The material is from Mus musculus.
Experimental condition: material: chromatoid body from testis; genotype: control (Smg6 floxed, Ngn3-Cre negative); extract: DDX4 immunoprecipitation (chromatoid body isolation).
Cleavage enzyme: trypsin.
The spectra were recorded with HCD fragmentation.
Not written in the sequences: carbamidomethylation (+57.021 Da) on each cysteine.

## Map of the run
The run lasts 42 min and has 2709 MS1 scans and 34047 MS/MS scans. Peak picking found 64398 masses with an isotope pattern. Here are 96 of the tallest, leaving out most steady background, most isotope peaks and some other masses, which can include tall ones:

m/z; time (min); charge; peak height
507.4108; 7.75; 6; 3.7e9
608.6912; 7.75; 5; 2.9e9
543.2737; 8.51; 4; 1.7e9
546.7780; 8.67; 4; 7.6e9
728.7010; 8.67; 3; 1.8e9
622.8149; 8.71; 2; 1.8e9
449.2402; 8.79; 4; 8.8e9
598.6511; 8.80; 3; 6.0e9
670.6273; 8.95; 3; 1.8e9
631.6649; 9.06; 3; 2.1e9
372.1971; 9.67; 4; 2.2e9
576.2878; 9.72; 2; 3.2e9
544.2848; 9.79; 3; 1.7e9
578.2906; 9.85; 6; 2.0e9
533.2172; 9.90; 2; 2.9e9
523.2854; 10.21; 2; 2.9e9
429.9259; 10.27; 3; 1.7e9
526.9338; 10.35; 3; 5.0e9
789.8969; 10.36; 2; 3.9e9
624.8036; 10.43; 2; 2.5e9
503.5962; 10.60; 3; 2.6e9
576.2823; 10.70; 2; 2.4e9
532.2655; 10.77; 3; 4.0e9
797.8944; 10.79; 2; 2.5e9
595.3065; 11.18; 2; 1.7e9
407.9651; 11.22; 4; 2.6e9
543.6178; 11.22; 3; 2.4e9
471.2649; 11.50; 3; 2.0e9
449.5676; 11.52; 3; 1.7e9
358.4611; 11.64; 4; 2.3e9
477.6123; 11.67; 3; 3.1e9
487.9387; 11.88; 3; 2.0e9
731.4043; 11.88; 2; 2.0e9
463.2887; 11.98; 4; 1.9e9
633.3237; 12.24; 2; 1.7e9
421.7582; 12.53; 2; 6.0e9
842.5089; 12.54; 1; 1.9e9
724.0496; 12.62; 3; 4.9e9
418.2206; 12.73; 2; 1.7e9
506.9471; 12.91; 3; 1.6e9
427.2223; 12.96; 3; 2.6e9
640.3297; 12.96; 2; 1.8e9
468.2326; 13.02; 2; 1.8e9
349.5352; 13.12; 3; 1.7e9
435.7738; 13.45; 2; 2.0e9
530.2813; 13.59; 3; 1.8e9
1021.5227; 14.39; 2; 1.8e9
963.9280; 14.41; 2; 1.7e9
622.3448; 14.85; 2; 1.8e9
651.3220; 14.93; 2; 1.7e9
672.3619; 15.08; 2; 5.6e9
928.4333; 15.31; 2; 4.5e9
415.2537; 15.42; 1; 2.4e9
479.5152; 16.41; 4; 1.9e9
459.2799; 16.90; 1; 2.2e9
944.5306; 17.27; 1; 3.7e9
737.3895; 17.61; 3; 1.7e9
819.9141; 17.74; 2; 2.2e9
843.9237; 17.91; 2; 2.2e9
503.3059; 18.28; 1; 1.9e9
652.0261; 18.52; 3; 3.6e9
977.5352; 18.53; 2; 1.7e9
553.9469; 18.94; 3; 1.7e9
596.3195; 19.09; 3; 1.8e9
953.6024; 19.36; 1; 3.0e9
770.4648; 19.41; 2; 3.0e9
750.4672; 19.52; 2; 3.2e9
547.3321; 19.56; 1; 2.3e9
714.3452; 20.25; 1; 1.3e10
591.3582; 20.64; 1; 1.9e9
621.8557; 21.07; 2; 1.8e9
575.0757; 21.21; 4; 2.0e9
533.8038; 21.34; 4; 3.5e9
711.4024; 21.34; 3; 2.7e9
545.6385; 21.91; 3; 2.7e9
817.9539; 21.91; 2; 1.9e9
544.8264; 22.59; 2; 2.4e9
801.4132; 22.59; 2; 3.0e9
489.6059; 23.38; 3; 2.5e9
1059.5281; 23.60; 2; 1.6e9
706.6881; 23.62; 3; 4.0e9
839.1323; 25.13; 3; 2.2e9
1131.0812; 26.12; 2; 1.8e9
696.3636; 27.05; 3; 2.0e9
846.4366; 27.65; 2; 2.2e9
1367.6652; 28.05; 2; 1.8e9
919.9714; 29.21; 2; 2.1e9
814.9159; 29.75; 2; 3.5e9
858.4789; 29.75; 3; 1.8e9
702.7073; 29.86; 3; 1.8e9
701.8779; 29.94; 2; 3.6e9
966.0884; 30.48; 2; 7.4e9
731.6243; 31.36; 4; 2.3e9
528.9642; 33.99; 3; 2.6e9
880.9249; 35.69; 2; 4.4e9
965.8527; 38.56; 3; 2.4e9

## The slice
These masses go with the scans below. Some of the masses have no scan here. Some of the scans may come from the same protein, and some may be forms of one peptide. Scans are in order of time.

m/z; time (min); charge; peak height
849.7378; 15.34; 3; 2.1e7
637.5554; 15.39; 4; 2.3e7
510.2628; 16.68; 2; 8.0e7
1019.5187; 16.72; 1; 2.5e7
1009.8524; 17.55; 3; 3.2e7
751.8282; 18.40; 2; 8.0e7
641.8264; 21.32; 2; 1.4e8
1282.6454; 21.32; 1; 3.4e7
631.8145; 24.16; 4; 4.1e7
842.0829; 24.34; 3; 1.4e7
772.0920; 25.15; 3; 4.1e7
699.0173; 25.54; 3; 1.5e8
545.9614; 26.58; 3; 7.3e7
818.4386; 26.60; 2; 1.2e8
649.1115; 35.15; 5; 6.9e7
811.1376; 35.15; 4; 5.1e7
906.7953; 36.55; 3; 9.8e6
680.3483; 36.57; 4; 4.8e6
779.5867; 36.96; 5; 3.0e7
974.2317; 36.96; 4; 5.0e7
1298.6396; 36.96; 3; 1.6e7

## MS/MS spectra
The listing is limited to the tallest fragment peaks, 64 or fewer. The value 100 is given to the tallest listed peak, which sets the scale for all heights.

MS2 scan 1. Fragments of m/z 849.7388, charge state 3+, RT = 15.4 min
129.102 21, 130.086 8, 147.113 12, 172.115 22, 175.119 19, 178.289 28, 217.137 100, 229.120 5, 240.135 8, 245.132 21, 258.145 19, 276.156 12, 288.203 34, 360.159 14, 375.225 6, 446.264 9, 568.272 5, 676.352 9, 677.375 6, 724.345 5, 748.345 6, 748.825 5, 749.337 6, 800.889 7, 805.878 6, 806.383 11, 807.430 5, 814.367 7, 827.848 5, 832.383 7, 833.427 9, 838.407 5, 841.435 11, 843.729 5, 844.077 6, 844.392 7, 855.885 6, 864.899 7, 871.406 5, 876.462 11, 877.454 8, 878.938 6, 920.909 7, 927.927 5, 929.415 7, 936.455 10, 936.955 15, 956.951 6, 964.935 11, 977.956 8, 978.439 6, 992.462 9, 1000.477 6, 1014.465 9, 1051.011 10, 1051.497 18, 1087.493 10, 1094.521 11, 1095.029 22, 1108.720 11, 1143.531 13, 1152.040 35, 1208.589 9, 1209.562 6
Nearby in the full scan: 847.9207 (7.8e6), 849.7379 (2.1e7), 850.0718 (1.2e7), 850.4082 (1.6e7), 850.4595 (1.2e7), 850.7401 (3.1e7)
Likeliest peptide: MLDSTQDQTRQETHSLTEAVEK (very strong)
Protein: RING finger protein 17 (Rnf17, Q99MV7)
Fragment matches:
129.102 21 (y1-H2O), 130.086 8 (y1-NH3), 147.113 12 (y1), 172.115 22 (unknown), 175.119 19 (unknown), 178.289 28 (unknown), 217.137 100 (a2), 229.120 5 (internal-LD), 240.135 8 (unknown), 245.132 21 (b2), 258.145 19 (y2-H2O), 276.156 12 (y2), 288.203 34 (unknown), 360.159 14 (b3), 375.225 6 (y3), 446.264 9 (y4), 568.272 5 (unknown), 676.352 9 (y6), 677.375 6 (unknown), 724.345 5 (unknown), 748.345 6 (unknown), 748.825 5 (unknown), 749.337 6 (unknown), 800.889 7 (unknown), 805.878 6 (unknown), 806.383 11 (unknown), 807.430 5 (unknown), 814.367 7 (unknown), 827.848 5 (b14-NH3++), 832.383 7 (unknown), 833.427 9 (unknown), 838.407 5 (unknown), 841.435 11 (unknown), 843.729 5 (parent-H2O+++), 844.077 6 (parent-NH3+++), 844.392 7 (unknown), 855.885 6 (unknown), 864.899 7 (unknown), 871.406 5 (unknown), 876.462 11 (y8), 877.454 8 (unknown), 878.938 6 (y15++), 920.909 7 (unknown), 927.927 5 (b16-NH3++), 929.415 7 (unknown), 936.455 10 (y16++), 936.955 15 (y16++ 13C), 956.951 6 (unknown), 964.935 11 (unknown), 977.956 8 (b17-H2O++), 978.439 6 (b17-NH3++), 992.462 9 (unknown), 1000.477 6 (y17++), 1014.465 9 (unknown), 1051.011 10 (y18++), 1051.497 18 (unknown), 1087.493 10 (unknown), 1094.521 11 (y19++), 1095.029 22 (y19++ 13C), 1108.720 11 (unknown), 1143.531 13 (y20-NH3++), 1152.040 35 (y20++), 1208.589 9 (y21++), 1209.562 6 (unknown)

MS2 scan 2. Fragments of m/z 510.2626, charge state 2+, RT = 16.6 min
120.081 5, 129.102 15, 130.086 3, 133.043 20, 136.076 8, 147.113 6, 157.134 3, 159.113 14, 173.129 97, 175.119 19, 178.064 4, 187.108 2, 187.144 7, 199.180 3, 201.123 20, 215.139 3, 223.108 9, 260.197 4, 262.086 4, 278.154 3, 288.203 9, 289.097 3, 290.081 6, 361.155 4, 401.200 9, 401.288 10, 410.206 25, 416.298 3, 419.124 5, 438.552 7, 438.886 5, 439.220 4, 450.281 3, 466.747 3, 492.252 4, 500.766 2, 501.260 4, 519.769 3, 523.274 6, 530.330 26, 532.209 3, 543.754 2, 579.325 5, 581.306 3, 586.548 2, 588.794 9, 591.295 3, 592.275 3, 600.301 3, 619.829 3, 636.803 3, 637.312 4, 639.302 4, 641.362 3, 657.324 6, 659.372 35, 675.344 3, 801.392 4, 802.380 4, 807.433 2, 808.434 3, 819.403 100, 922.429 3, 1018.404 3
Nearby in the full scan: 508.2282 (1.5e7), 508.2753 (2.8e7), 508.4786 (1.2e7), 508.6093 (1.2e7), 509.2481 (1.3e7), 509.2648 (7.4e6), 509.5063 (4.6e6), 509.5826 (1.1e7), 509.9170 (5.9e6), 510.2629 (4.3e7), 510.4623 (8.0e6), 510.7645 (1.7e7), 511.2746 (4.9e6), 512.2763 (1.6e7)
Likeliest peptide: SLCEELIR (very strong)
Protein: RING finger protein 17 (Rnf17, Q99MV7)
Fragment matches:
120.081 5 (unknown), 129.102 15 (unknown), 130.086 3 (unknown), 133.043 20 (imm(C(cam))), 136.076 8 (unknown), 147.113 6 (unknown), 157.134 3 (unknown), 159.113 14 (unknown), 173.129 97 (a2), 175.119 19 (y1), 178.064 4 (unknown), 187.108 2 (unknown), 187.144 7 (unknown), 199.180 3 (unknown), 201.123 20 (b2), 215.139 3 (unknown), 223.108 9 (unknown), 260.197 4 (unknown), 262.086 4 (internal-CE-CO), 278.154 3 (unknown), 288.203 9 (y2), 289.097 3 (unknown), 290.081 6 (internal-CE), 361.155 4 (b3), 401.200 9 (y6-H2O++), 401.288 10 (y3), 410.206 25 (y6++), 416.298 3 (unknown), 419.124 5 (internal-CEE), 438.552 7 (unknown), 438.886 5 (unknown), 439.220 4 (unknown), 450.281 3 (unknown), 466.747 3 (y7++), 492.252 4 (unknown), 500.766 2 (unknown), 501.260 4 (parent-H2O++), 519.769 3 (unknown), 523.274 6 (unknown), 530.330 26 (y4), 532.209 3 (internal-LCEE), 543.754 2 (unknown), 579.325 5 (unknown), 581.306 3 (unknown), 586.548 2 (unknown), 588.794 9 (unknown), 591.295 3 (unknown), 592.275 3 (unknown), 600.301 3 (unknown), 619.829 3 (unknown), 636.803 3 (unknown), 637.312 4 (unknown), 639.302 4 (unknown), 641.362 3 (y5-H2O), 657.324 6 (unknown), 659.372 35 (y5), 675.344 3 (unknown), 801.392 4 (y6-H2O), 802.380 4 (y6-NH3), 807.433 2 (unknown), 808.434 3 (unknown), 819.403 100 (y6), 922.429 3 (unknown), 1018.404 3 (unknown)

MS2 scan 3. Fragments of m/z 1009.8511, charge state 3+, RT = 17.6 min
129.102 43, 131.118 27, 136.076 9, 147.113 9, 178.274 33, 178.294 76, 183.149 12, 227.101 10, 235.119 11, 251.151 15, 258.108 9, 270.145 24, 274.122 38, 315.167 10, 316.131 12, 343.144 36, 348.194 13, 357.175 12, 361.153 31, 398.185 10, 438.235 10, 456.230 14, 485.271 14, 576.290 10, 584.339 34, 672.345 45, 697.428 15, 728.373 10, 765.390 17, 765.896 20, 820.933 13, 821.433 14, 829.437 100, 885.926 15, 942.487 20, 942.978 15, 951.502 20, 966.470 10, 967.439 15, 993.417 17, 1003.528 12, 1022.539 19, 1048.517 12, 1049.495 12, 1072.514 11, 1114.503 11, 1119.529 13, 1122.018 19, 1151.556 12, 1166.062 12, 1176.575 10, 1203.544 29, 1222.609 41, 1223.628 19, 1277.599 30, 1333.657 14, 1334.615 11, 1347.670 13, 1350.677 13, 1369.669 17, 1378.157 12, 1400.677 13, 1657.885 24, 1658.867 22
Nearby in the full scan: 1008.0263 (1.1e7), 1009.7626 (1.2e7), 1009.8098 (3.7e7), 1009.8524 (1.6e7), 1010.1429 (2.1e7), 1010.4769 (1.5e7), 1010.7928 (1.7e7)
Likeliest peptide: KVDAAVLTDETPEPPLQAEAPDRHLEGK at M+1 (strong)
Protein: RING finger protein 17 (Rnf17, Q99MV7)
Fragment matches:
129.102 43 (y1-H2O), 131.118 27 (unknown), 136.076 9 (unknown), 147.113 9 (y1), 178.274 33 (unknown), 178.294 76 (unknown), 183.149 12 (unknown), 227.101 10 (unknown), 235.119 11 (unknown), 251.151 15 (unknown), 258.108 9 (internal-DAA), 270.145 24 (unknown), 274.122 38 (unknown), 315.167 10 (y3-H2O), 316.131 12 (unknown), 343.144 36 (unknown), 348.194 13 (unknown), 357.175 12 (internal-VDAA), 361.153 31 (unknown), 398.185 10 (unknown), 438.235 10 (unknown), 456.230 14 (unknown), 485.271 14 (b5), 576.290 10 (y10++), 584.339 34 (b6), 672.345 45 (unknown), 697.428 15 (b7), 728.373 10 (unknown), 765.390 17 (unknown), 765.896 20 (unknown), 820.933 13 (y15-NH3++), 821.433 14 (y15-NH3++ 13C), 829.437 100 (y15++), 885.926 15 (unknown), 942.487 20 (y17++), 942.978 15 (unknown), 951.502 20 (y8), 966.470 10 (unknown), 967.439 15 (unknown), 993.417 17 (unknown), 1003.528 12 (parent-H2O+++), 1022.539 19 (y9), 1048.517 12 (y19-H2O++), 1049.495 12 (unknown), 1072.514 11 (unknown), 1114.503 11 (unknown), 1119.529 13 (unknown), 1122.018 19 (unknown), 1151.556 12 (unknown), 1166.062 12 (unknown), 1176.575 10 (unknown), 1203.544 29 (unknown), 1222.609 41 (y11), 1223.628 19 (b12-NH3), 1277.599 30 (unknown), 1333.657 14 (y12-NH3), 1334.615 11 (unknown), 1347.670 13 (b25++), 1350.677 13 (y12), 1369.669 17 (b13), 1378.157 12 (unknown), 1400.677 13 (unknown), 1657.885 24 (y15), 1658.867 22 (b16-H2O)

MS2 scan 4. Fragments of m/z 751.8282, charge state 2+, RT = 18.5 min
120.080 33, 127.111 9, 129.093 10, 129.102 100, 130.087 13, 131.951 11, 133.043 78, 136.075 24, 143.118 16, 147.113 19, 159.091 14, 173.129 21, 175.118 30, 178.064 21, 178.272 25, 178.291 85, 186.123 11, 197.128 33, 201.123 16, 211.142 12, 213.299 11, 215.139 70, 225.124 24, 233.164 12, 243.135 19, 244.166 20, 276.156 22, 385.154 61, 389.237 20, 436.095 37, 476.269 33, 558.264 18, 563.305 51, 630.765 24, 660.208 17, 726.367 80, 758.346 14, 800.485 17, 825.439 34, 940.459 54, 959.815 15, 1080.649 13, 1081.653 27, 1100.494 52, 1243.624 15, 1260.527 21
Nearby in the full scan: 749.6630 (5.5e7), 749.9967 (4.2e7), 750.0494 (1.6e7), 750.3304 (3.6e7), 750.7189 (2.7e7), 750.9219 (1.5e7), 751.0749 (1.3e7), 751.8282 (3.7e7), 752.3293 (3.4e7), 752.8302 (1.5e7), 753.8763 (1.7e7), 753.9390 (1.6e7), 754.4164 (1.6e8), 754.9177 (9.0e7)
Likeliest peptide: ELCCDVYSSLEK (very strong)
Protein: RING finger protein 17 (Rnf17, Q99MV7)
Fragment matches:
120.080 33 (unknown), 127.111 9 (unknown), 129.093 10 (unknown), 129.102 100 (y1-H2O), 130.087 13 (y1-NH3), 131.951 11 (unknown), 133.043 78 (imm(C(cam))), 136.075 24 (imm(Y)), 143.118 16 (unknown), 147.113 19 (y1), 159.091 14 (unknown), 173.129 21 (internal-SL-CO), 175.118 30 (unknown), 178.064 21 (unknown), 178.272 25 (unknown), 178.291 85 (unknown), 186.123 11 (unknown), 197.128 33 (unknown), 201.123 16 (internal-SL), 211.142 12 (unknown), 213.299 11 (unknown), 215.139 70 (a2), 225.124 24 (b2-H2O), 233.164 12 (unknown), 243.135 19 (b2), 244.166 20 (unknown), 276.156 22 (y2), 385.154 61 (b3-H2O), 389.237 20 (y3), 436.095 37 (internal-CCD), 476.269 33 (y4), 558.264 18 (unknown), 563.305 51 (y5), 630.765 24 (y10++), 660.208 17 (b5-H2O), 726.367 80 (y6), 758.346 14 (unknown), 800.485 17 (unknown), 825.439 34 (y7), 940.459 54 (y8), 959.815 15 (unknown), 1080.649 13 (unknown), 1081.653 27 (unknown), 1100.494 52 (y9), 1243.624 15 (unknown), 1260.527 21 (y10)

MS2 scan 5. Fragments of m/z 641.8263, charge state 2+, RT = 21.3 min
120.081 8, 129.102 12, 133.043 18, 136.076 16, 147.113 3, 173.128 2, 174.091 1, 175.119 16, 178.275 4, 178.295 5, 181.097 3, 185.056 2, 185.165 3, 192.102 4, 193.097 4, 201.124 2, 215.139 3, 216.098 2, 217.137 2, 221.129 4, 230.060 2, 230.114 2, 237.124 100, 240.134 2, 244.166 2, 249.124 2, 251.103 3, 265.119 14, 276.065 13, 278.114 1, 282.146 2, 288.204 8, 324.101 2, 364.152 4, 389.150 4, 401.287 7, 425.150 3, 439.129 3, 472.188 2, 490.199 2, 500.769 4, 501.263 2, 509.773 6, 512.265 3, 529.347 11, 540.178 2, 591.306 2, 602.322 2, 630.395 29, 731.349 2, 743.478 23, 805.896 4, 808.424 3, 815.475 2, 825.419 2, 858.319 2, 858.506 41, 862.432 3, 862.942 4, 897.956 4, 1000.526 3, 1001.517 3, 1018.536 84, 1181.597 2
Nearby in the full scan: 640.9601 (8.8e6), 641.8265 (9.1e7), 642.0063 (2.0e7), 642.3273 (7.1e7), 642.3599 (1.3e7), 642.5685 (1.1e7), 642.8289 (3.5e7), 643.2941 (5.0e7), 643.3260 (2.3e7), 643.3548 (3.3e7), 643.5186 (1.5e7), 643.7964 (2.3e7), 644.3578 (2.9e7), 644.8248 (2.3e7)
Likeliest peptide: TYCDLTQIIR (very strong)
Protein: RING finger protein 17 (Rnf17, Q99MV7)
Fragment matches:
120.081 8 (unknown), 129.102 12 (unknown), 133.043 18 (imm(C(cam))), 136.076 16 (imm(Y)), 147.113 3 (unknown), 173.128 2 (unknown), 174.091 1 (unknown), 175.119 16 (y1), 178.275 4 (unknown), 178.295 5 (unknown), 181.097 3 (unknown), 185.056 2 (unknown), 185.165 3 (unknown), 192.102 4 (unknown), 193.097 4 (unknown), 201.124 2 (unknown), 215.139 3 (internal-LT), 216.098 2 (unknown), 217.137 2 (unknown), 221.129 4 (unknown), 230.060 2 (unknown), 230.114 2 (internal-TQ), 237.124 100 (a2), 240.134 2 (unknown), 244.166 2 (unknown), 249.124 2 (unknown), 251.103 3 (unknown), 265.119 14 (b2), 276.065 13 (internal-CD), 278.114 1 (unknown), 282.146 2 (unknown), 288.204 8 (y2), 324.101 2 (internal-YC), 364.152 4 (unknown), 389.150 4 (internal-CDL), 401.287 7 (y3), 425.150 3 (b3), 439.129 3 (internal-YCD), 472.188 2 (unknown), 490.199 2 (internal-CDLT), 500.769 4 (y8-H2O++), 501.263 2 (y8-NH3++), 509.773 6 (y8++), 512.265 3 (unknown), 529.347 11 (y4), 540.178 2 (b4), 591.306 2 (y9++), 602.322 2 (unknown), 630.395 29 (y5), 731.349 2 (unknown), 743.478 23 (y6), 805.896 4 (unknown), 808.424 3 (unknown), 815.475 2 (unknown), 825.419 2 (unknown), 858.319 2 (unknown), 858.506 41 (y7), 862.432 3 (unknown), 862.942 4 (unknown), 897.956 4 (unknown), 1000.526 3 (y8-H2O), 1001.517 3 (y8-NH3), 1018.536 84 (y8), 1181.597 2 (y9)

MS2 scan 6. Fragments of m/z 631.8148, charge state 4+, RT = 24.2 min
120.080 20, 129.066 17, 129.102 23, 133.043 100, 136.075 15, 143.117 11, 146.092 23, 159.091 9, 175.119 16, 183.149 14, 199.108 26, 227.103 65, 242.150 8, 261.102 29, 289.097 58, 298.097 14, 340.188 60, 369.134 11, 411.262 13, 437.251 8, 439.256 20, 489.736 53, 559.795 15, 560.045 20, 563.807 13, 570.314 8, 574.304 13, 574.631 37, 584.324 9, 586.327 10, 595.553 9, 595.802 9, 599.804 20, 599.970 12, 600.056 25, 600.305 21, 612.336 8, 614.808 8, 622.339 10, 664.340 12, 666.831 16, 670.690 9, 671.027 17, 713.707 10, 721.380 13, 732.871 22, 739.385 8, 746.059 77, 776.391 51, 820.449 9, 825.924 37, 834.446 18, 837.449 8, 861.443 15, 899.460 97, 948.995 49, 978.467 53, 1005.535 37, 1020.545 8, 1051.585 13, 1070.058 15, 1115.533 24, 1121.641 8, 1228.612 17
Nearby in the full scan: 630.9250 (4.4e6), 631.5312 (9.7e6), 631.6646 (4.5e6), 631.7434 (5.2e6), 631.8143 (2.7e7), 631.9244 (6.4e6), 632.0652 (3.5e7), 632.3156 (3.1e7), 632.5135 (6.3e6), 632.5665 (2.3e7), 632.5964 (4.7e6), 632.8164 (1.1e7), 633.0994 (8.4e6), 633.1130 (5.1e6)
Likeliest peptide: AGCPELVFVSHVIHPCHFYVR (very strong)
Protein: RING finger protein 17 (Rnf17, Q99MV7)
Fragment matches:
120.080 20 (imm(F)), 129.066 17 (b2), 129.102 23 (unknown), 133.043 100 (imm(C(cam))), 136.075 15 (imm(Y)), 143.117 11 (unknown), 146.092 23 (unknown), 159.091 9 (unknown), 175.119 16 (y1), 183.149 14 (unknown), 199.108 26 (internal-PE-CO), 227.103 65 (internal-PE), 242.150 8 (unknown), 261.102 29 (a3), 289.097 58 (b3), 298.097 14 (internal-CH), 340.188 60 (internal-PEL), 369.134 11 (unknown), 411.262 13 (unknown), 437.251 8 (y3), 439.256 20 (internal-PELV), 489.736 53 (y7++), 559.795 15 (y18++++), 560.045 20 (y18++++ 13C), 563.807 13 (unknown), 570.314 8 (unknown), 574.304 13 (unknown), 574.631 37 (unknown), 584.324 9 (y4), 586.327 10 (internal-PELVF), 595.553 9 (unknown), 595.802 9 (unknown), 599.804 20 (y19++++), 599.970 12 (y14+++), 600.056 25 (y19++++ 13C), 600.305 21 (y19++++ 13C2), 612.336 8 (unknown), 614.808 8 (y9++), 622.339 10 (unknown), 664.340 12 (y10++), 666.831 16 (unknown), 670.690 9 (y16+++), 671.027 17 (y16+++ 13C), 713.707 10 (y17+++), 721.380 13 (y5), 732.871 22 (y11++), 739.385 8 (unknown), 746.059 77 (y18+++), 776.391 51 (y12++), 820.449 9 (unknown), 825.924 37 (y13++), 834.446 18 (unknown), 837.449 8 (unknown), 861.443 15 (unknown), 899.460 97 (y14++), 948.995 49 (y15++), 978.467 53 (y7), 1005.535 37 (y16++), 1020.545 8 (unknown), 1051.585 13 (unknown), 1070.058 15 (y17++), 1115.533 24 (y8), 1121.641 8 (unknown), 1228.612 17 (y9)

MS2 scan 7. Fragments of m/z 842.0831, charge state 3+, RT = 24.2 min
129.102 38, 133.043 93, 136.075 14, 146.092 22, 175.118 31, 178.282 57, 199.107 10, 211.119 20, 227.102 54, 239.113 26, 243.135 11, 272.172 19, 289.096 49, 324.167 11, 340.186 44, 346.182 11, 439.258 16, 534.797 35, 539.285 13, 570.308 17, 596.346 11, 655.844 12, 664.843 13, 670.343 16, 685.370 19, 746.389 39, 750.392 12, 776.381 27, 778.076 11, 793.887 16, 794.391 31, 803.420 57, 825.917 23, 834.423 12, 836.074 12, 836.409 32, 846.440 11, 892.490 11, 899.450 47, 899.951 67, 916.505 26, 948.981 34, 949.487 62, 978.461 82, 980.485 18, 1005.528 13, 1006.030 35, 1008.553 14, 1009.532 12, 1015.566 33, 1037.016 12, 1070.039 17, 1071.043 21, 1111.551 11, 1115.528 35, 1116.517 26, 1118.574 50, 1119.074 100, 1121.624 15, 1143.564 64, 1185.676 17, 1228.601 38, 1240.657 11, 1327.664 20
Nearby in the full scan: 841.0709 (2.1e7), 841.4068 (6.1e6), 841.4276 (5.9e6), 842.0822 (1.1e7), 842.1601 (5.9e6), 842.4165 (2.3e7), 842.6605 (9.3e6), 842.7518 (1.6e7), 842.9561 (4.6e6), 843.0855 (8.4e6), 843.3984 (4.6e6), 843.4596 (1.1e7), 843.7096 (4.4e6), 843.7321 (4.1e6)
Same neutral mass as scan 6, at another charge and at about the same time. Recurring here: that scan's y8, y9, y12++, y13++, y14++, y15++, y16++ and y17++.
Likeliest peptide: AGCPELVFVSHVIHPCHFYVR (very strong)
Protein: RING finger protein 17 (Rnf17, Q99MV7)
Fragment matches:
129.102 38 (unknown), 133.043 93 (imm(C(cam))), 136.075 14 (imm(Y)), 146.092 22 (unknown), 175.118 31 (y1), 178.282 57 (unknown), 199.107 10 (unknown), 211.119 20 (unknown), 227.102 54 (unknown), 239.113 26 (unknown), 243.135 11 (unknown), 272.172 19 (unknown), 289.096 49 (b3), 324.167 11 (internal-VSH), 340.186 44 (internal-PEL), 346.182 11 (unknown), 439.258 16 (unknown), 534.797 35 (unknown), 539.285 13 (unknown), 570.308 17 (unknown), 596.346 11 (unknown), 655.844 12 (unknown), 664.843 13 (unknown), 670.343 16 (unknown), 685.370 19 (unknown), 746.389 39 (unknown), 750.392 12 (unknown), 776.381 27 (y12++), 778.076 11 (unknown), 793.887 16 (unknown), 794.391 31 (unknown), 803.420 57 (unknown), 825.917 23 (y13++), 834.423 12 (unknown), 836.074 12 (parent-H2O+++), 836.409 32 (parent-NH3+++), 846.440 11 (unknown), 892.490 11 (unknown), 899.450 47 (y14++), 899.951 67 (y14++ 13C), 916.505 26 (unknown), 948.981 34 (y15++), 949.487 62 (y15++ 13C), 978.461 82 (y7), 980.485 18 (unknown), 1005.528 13 (y16++), 1006.030 35 (unknown), 1008.553 14 (unknown), 1009.532 12 (unknown), 1015.566 33 (unknown), 1037.016 12 (unknown), 1070.039 17 (y17++), 1071.043 21 (unknown), 1111.551 11 (unknown), 1115.528 35 (y8), 1116.517 26 (unknown), 1118.574 50 (y18++), 1119.074 100 (y18++ 13C), 1121.624 15 (unknown), 1143.564 64 (unknown), 1185.676 17 (unknown), 1228.601 38 (y9), 1240.657 11 (unknown), 1327.664 20 (y10)

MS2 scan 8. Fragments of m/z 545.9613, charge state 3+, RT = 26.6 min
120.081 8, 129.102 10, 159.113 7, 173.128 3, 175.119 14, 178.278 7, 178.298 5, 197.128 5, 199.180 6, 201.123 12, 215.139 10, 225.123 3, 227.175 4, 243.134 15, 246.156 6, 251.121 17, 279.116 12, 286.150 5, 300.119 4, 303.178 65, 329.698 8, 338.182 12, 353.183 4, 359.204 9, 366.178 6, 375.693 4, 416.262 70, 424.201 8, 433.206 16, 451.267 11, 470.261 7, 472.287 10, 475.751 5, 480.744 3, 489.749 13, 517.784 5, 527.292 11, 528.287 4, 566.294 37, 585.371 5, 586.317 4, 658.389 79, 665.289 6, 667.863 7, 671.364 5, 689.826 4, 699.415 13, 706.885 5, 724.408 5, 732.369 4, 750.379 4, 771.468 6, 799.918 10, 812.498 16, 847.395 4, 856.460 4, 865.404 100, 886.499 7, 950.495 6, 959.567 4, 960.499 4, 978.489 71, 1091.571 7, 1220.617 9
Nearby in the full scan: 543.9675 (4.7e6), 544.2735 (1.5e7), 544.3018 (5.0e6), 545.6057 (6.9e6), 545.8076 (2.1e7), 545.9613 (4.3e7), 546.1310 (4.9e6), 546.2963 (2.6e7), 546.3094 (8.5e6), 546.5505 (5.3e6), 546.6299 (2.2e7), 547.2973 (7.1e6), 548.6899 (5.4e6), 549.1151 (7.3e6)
Likeliest peptide: SLHLDPSDILELGAR (very strong)
Protein: RING finger protein 17 (Rnf17, Q99MV7)
Fragment matches:
120.081 8 (unknown), 129.102 10 (unknown), 159.113 7 (unknown), 173.128 3 (a2), 175.119 14 (y1), 178.278 7 (unknown), 178.298 5 (unknown), 197.128 5 (unknown), 199.180 6 (internal-IL-CO), 201.123 12 (b2), 215.139 10 (internal-LE-CO), 225.123 3 (internal-LE-H2O), 227.175 4 (internal-IL), 243.134 15 (internal-LE), 246.156 6 (y2), 251.121 17 (unknown), 279.116 12 (unknown), 286.150 5 (y3-NH3), 300.119 4 (internal-DPS), 303.178 65 (y3), 329.698 8 (y6++), 338.182 12 (b3), 353.183 4 (unknown), 359.204 9 (unknown), 366.178 6 (internal-HLD), 375.693 4 (b7++), 416.262 70 (y4), 424.201 8 (b8-H2O++), 433.206 16 (b8++), 451.267 11 (b4), 470.261 7 (unknown), 472.287 10 (unknown), 475.751 5 (unknown), 480.744 3 (b9-H2O++), 489.749 13 (b9++), 517.784 5 (unknown), 527.292 11 (y5-H2O), 528.287 4 (unknown), 566.294 37 (b5), 585.371 5 (unknown), 586.317 4 (unknown), 658.389 79 (y6), 665.289 6 (unknown), 667.863 7 (unknown), 671.364 5 (unknown), 689.826 4 (unknown), 699.415 13 (unknown), 706.885 5 (unknown), 724.408 5 (unknown), 732.369 4 (b7-H2O), 750.379 4 (b7), 771.468 6 (y7), 799.918 10 (unknown), 812.498 16 (unknown), 847.395 4 (b8-H2O), 856.460 4 (unknown), 865.404 100 (b8), 886.499 7 (y8), 950.495 6 (a9), 959.567 4 (unknown), 960.499 4 (unknown), 978.489 71 (b9), 1091.571 7 (b10), 1220.617 9 (b11)

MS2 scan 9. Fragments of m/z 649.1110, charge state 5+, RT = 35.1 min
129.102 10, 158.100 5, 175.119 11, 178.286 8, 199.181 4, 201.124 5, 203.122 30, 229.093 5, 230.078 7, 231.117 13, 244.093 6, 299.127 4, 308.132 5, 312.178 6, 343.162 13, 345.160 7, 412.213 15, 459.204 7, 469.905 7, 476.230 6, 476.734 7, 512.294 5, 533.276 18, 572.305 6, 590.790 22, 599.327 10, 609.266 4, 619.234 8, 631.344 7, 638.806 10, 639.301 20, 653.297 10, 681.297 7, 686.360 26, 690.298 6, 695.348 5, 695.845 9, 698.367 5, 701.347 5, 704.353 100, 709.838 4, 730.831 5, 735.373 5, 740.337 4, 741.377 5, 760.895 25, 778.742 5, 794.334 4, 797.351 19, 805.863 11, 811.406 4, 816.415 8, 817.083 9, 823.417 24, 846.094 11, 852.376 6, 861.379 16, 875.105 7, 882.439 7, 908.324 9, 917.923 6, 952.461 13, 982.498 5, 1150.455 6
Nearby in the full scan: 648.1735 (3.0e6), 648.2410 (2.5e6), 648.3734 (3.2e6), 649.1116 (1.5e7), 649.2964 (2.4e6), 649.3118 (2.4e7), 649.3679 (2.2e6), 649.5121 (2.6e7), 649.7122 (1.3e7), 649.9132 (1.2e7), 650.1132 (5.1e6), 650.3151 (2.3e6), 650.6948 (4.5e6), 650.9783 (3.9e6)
Likeliest peptide: MVNNCSSDLEKTVDQLINDLEHSSSIHR (very strong)
Protein: RING finger protein 17 (Rnf17, Q99MV7)
Fragment matches:
129.102 10 (unknown), 158.100 5 (unknown), 175.119 11 (y1), 178.286 8 (unknown), 199.181 4 (unknown), 201.124 5 (internal-TV), 203.122 30 (a2), 229.093 5 (internal-NN), 230.078 7 (internal-ND), 231.117 13 (b2), 244.093 6 (internal-DQ), 299.127 4 (unknown), 308.132 5 (unknown), 312.178 6 (y2), 343.162 13 (internal-VDQ), 345.160 7 (b3), 412.213 15 (y7++), 459.204 7 (b4), 469.905 7 (y12+++), 476.230 6 (unknown), 476.734 7 (y8++), 512.294 5 (y4), 533.276 18 (y9++), 572.305 6 (unknown), 590.790 22 (y10++), 599.327 10 (y5), 609.266 4 (unknown), 619.234 8 (b5), 631.344 7 (unknown), 638.806 10 (y11-H2O++), 639.301 20 (y11-NH3++), 653.297 10 (unknown), 681.297 7 (b12-H2O++), 686.360 26 (y6), 690.298 6 (b12++), 695.348 5 (y12-H2O++), 695.845 9 (y12-NH3++), 698.367 5 (unknown), 701.347 5 (unknown), 704.353 100 (y12++), 709.838 4 (unknown), 730.831 5 (b13-H2O++), 735.373 5 (unknown), 740.337 4 (unknown), 741.377 5 (unknown), 760.895 25 (y13++), 778.742 5 (y20+++), 794.334 4 (unknown), 797.351 19 (b14++), 805.863 11 (unknown), 811.406 4 (unknown), 816.415 8 (y14-NH3++), 817.083 9 (y21+++), 823.417 24 (y7), 846.094 11 (y22+++), 852.376 6 (b15-H2O++), 861.379 16 (b15++), 875.105 7 (y23+++), 882.439 7 (y15++), 908.324 9 (b8), 917.923 6 (b16++), 952.461 13 (y8), 982.498 5 (y17++), 1150.455 6 (b10)

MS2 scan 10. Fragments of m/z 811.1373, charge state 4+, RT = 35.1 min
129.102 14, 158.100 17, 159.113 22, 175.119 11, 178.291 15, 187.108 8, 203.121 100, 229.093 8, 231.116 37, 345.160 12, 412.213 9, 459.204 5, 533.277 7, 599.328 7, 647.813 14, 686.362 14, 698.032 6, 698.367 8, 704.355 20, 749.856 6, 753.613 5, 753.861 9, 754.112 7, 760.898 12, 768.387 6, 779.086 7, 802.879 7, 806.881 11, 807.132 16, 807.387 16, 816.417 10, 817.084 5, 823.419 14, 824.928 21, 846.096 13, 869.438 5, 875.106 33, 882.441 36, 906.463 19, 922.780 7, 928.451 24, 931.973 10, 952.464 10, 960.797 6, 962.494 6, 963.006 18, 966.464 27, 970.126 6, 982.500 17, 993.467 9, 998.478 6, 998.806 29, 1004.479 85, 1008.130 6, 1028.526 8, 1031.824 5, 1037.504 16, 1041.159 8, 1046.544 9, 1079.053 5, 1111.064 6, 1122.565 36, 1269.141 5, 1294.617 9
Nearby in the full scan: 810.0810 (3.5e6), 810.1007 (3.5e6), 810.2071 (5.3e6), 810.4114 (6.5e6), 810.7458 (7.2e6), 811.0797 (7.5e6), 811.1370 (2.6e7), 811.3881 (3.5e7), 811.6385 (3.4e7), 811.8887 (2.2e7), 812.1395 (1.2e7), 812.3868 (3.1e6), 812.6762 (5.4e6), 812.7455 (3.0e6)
The same neutral mass as scan 9, at another charge and at about the same time. Recurring here: scan 9's y9++, y12++, y13++, y15++, y17++, y21+++, y22+++ and y23+++.
Likeliest peptide: MVNNCSSDLEKTVDQLINDLEHSSSIHR (very strong)
Protein: RING finger protein 17 (Rnf17, Q99MV7)
Fragment matches:
129.102 14 (unknown), 158.100 17 (unknown), 159.113 22 (unknown), 175.119 11 (y1), 178.291 15 (unknown), 187.108 8 (unknown), 203.121 100 (a2), 229.093 8 (internal-NN), 231.116 37 (b2), 345.160 12 (b3), 412.213 9 (y7++), 459.204 5 (b4), 533.277 7 (y9++), 599.328 7 (y5), 647.813 14 (y11++), 686.362 14 (y6), 698.032 6 (y18+++), 698.367 8 (y18+++ 13C), 704.355 20 (y12++), 749.856 6 (unknown), 753.613 5 (y26++++), 753.861 9 (y26++++ 13C), 754.112 7 (y26++++ 13C2), 760.898 12 (y13++), 768.387 6 (unknown), 779.086 7 (unknown), 802.879 7 (unknown), 806.881 11 (parent-NH3++++), 807.132 16 (parent-NH3++++ 13C), 807.387 16 (parent-NH3++++ 13C2), 816.417 10 (y14-NH3++), 817.084 5 (y21+++), 823.419 14 (y7), 824.928 21 (y14++), 846.096 13 (y22+++), 869.438 5 (unknown), 875.106 33 (y23+++), 882.441 36 (y15++), 906.463 19 (unknown), 922.780 7 (unknown), 928.451 24 (y24+++), 931.973 10 (y16++), 952.464 10 (y8), 960.797 6 (unknown), 962.494 6 (unknown), 963.006 18 (unknown), 966.464 27 (y25+++), 970.126 6 (unknown), 982.500 17 (y17++), 993.467 9 (unknown), 998.478 6 (unknown), 998.806 29 (unknown), 1004.479 85 (y26+++), 1008.130 6 (unknown), 1028.526 8 (unknown), 1031.824 5 (unknown), 1037.504 16 (y27+++), 1041.159 8 (unknown), 1046.544 9 (y18++), 1079.053 5 (unknown), 1111.064 6 (y19++), 1122.565 36 (unknown), 1269.141 5 (unknown), 1294.617 9 (y11)

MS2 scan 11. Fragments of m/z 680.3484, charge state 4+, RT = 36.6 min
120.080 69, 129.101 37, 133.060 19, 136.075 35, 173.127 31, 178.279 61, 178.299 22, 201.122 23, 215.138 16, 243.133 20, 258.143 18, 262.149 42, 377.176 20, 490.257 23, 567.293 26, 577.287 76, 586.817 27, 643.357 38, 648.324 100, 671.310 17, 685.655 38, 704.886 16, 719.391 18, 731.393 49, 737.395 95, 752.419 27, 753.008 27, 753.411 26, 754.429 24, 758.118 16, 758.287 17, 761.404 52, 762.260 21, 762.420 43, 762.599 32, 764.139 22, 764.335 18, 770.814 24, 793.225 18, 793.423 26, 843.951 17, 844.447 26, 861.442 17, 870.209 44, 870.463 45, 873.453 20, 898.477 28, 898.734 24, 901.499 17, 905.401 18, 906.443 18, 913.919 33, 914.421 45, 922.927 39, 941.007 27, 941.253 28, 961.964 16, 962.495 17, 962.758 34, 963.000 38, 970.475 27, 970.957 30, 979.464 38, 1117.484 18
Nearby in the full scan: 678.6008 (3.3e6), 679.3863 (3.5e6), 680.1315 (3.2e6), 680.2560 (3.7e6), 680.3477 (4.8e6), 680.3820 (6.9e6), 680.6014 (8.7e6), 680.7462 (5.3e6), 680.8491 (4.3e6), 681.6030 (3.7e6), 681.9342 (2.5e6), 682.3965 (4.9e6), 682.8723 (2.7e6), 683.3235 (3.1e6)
Likeliest peptide: QETHSLTEAVEKQFDTLLASLDSR (strong)
Protein: RING finger protein 17 (Rnf17, Q99MV7)
Fragment matches:
120.080 69 (imm(F)), 129.101 37 (unknown), 133.060 19 (unknown), 136.075 35 (unknown), 173.127 31 (unknown), 178.279 61 (unknown), 178.299 22 (unknown), 201.122 23 (unknown), 215.138 16 (unknown), 243.133 20 (unknown), 258.143 18 (unknown), 262.149 42 (y2), 377.176 20 (y3), 490.257 23 (y4), 567.293 26 (unknown), 577.287 76 (y5), 586.817 27 (unknown), 643.357 38 (unknown), 648.324 100 (y6), 671.310 17 (unknown), 685.655 38 (unknown), 704.886 16 (unknown), 719.391 18 (unknown), 731.393 49 (unknown), 737.395 95 (unknown), 752.419 27 (unknown), 753.008 27 (unknown), 753.411 26 (unknown), 754.429 24 (unknown), 758.118 16 (unknown), 758.287 17 (unknown), 761.404 52 (y7), 762.260 21 (unknown), 762.420 43 (unknown), 762.599 32 (unknown), 764.139 22 (unknown), 764.335 18 (unknown), 770.814 24 (unknown), 793.225 18 (unknown), 793.423 26 (unknown), 843.951 17 (unknown), 844.447 26 (unknown), 861.442 17 (y15++), 870.209 44 (unknown), 870.463 45 (unknown), 873.453 20 (unknown), 898.477 28 (unknown), 898.734 24 (unknown), 901.499 17 (unknown), 905.401 18 (unknown), 906.443 18 (unknown), 913.919 33 (b16-H2O++), 914.421 45 (b16-NH3++), 922.927 39 (b16++), 941.007 27 (unknown), 941.253 28 (unknown), 961.964 16 (unknown), 962.495 17 (unknown), 962.758 34 (unknown), 963.000 38 (unknown), 970.475 27 (b17-H2O++), 970.957 30 (b17-NH3++), 979.464 38 (b17++), 1117.484 18 (unknown)

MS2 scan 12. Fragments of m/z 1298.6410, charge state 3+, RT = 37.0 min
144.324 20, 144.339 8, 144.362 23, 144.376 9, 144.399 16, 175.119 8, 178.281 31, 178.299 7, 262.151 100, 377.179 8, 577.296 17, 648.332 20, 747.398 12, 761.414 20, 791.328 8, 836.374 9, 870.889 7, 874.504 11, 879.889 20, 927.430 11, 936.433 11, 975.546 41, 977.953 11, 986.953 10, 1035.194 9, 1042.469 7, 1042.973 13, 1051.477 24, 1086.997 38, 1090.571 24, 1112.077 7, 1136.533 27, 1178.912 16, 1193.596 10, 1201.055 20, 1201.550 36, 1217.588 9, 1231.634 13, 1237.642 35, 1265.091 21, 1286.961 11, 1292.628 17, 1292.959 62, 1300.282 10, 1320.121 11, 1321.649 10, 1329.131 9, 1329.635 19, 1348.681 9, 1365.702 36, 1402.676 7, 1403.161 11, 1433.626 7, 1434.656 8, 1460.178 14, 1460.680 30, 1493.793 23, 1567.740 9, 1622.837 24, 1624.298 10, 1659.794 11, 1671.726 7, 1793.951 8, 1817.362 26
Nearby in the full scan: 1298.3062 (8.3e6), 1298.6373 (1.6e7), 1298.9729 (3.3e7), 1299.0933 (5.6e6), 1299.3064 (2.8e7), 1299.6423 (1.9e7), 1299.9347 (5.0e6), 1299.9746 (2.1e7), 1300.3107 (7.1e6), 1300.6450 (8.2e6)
Relative to scan 11, this peptide measures about 1175.54 Da heavier. Shared peaks include that scan's y2, y3, y5, y6 and y7.
Likeliest peptide: MLDSTQDQTRQETHSLTEAVEKQFDTLLASLDSR (strong)
Protein: RING finger protein 17 (Rnf17, Q99MV7)
Fragment matches:
144.324 20 (unknown), 144.339 8 (unknown), 144.362 23 (unknown), 144.376 9 (unknown), 144.399 16 (unknown), 175.119 8 (y1), 178.281 31 (unknown), 178.299 7 (unknown), 262.151 100 (y2), 377.179 8 (y3), 577.296 17 (y5), 648.332 20 (y6), 747.398 12 (y13++), 761.414 20 (y7), 791.328 8 (b7), 836.374 9 (b14++), 870.889 7 (b15-H2O++), 874.504 11 (y8), 879.889 20 (b15++), 927.430 11 (b16-H2O++), 936.433 11 (b16++), 975.546 41 (y9), 977.953 11 (b17-H2O++), 986.953 10 (b17++), 1035.194 9 (unknown), 1042.469 7 (b18-H2O++), 1042.973 13 (b18-NH3++), 1051.477 24 (b18++), 1086.997 38 (b19++), 1090.571 24 (y10), 1112.077 7 (y20++), 1136.533 27 (b20++), 1178.912 16 (y31+++), 1193.596 10 (unknown), 1201.055 20 (b21++), 1201.550 36 (b21++ 13C), 1217.588 9 (unknown), 1231.634 13 (unknown), 1237.642 35 (y11), 1265.091 21 (b22++), 1286.961 11 (unknown), 1292.628 17 (parent-H2O+++), 1292.959 62 (parent-NH3+++), 1300.282 10 (unknown), 1320.121 11 (b23-H2O++), 1321.649 10 (unknown), 1329.131 9 (b23++), 1329.635 19 (b23++ 13C), 1348.681 9 (y12-NH3), 1365.702 36 (y12), 1402.676 7 (b24++), 1403.161 11 (unknown), 1433.626 7 (b12), 1434.656 8 (unknown), 1460.178 14 (b25++), 1460.680 30 (b25++ 13C), 1493.793 23 (y13), 1567.740 9 (unknown), 1622.837 24 (y14), 1624.298 10 (unknown), 1659.794 11 (unknown), 1671.726 7 (b14), 1793.951 8 (unknown), 1817.362 26 (unknown)

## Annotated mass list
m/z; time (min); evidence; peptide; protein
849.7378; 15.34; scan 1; MLDSTQDQTRQETHSLTEAVEK; Rnf17
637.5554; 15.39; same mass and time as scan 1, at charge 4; MLDSTQDQTRQETHSLTEAVEK; Rnf17
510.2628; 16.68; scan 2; SLCEELIR; Rnf17
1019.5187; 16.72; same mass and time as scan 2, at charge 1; SLCEELIR; Rnf17
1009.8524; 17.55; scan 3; KVDAAVLTDETPEPPLQAEAPDRHLEGK at M+1; Rnf17
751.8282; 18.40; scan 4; ELCCDVYSSLEK; Rnf17
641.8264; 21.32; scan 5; TYCDLTQIIR; Rnf17
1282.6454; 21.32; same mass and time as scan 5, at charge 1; TYCDLTQIIR; Rnf17
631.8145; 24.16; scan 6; AGCPELVFVSHVIHPCHFYVR; Rnf17
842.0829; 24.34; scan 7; AGCPELVFVSHVIHPCHFYVR; Rnf17
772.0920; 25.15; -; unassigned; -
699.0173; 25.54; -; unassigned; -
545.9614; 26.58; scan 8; SLHLDPSDILELGAR; Rnf17
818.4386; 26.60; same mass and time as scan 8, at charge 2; SLHLDPSDILELGAR; Rnf17
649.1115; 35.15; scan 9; MVNNCSSDLEKTVDQLINDLEHSSSIHR; Rnf17
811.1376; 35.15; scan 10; MVNNCSSDLEKTVDQLINDLEHSSSIHR; Rnf17
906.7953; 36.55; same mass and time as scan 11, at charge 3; QETHSLTEAVEKQFDTLLASLDSR; Rnf17
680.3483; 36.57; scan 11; QETHSLTEAVEKQFDTLLASLDSR; Rnf17
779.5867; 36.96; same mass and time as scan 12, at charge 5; MLDSTQDQTRQETHSLTEAVEKQFDTLLASLDSR; Rnf17
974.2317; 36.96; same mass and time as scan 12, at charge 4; MLDSTQDQTRQETHSLTEAVEKQFDTLLASLDSR; Rnf17
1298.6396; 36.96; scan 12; MLDSTQDQTRQETHSLTEAVEKQFDTLLASLDSR; Rnf17

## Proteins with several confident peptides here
- Scans 1, 2, 3, 4, 5, 6, 7, 8, 9, 10, 11 and 12: 10 peptides of RING finger protein 17 (Rnf17, Q99MV7). These scans cover residues 104-131, 166-199, 202-209, 250-259, 328-339, 341-368, 438-458 and 480-494 of its 1640 residues.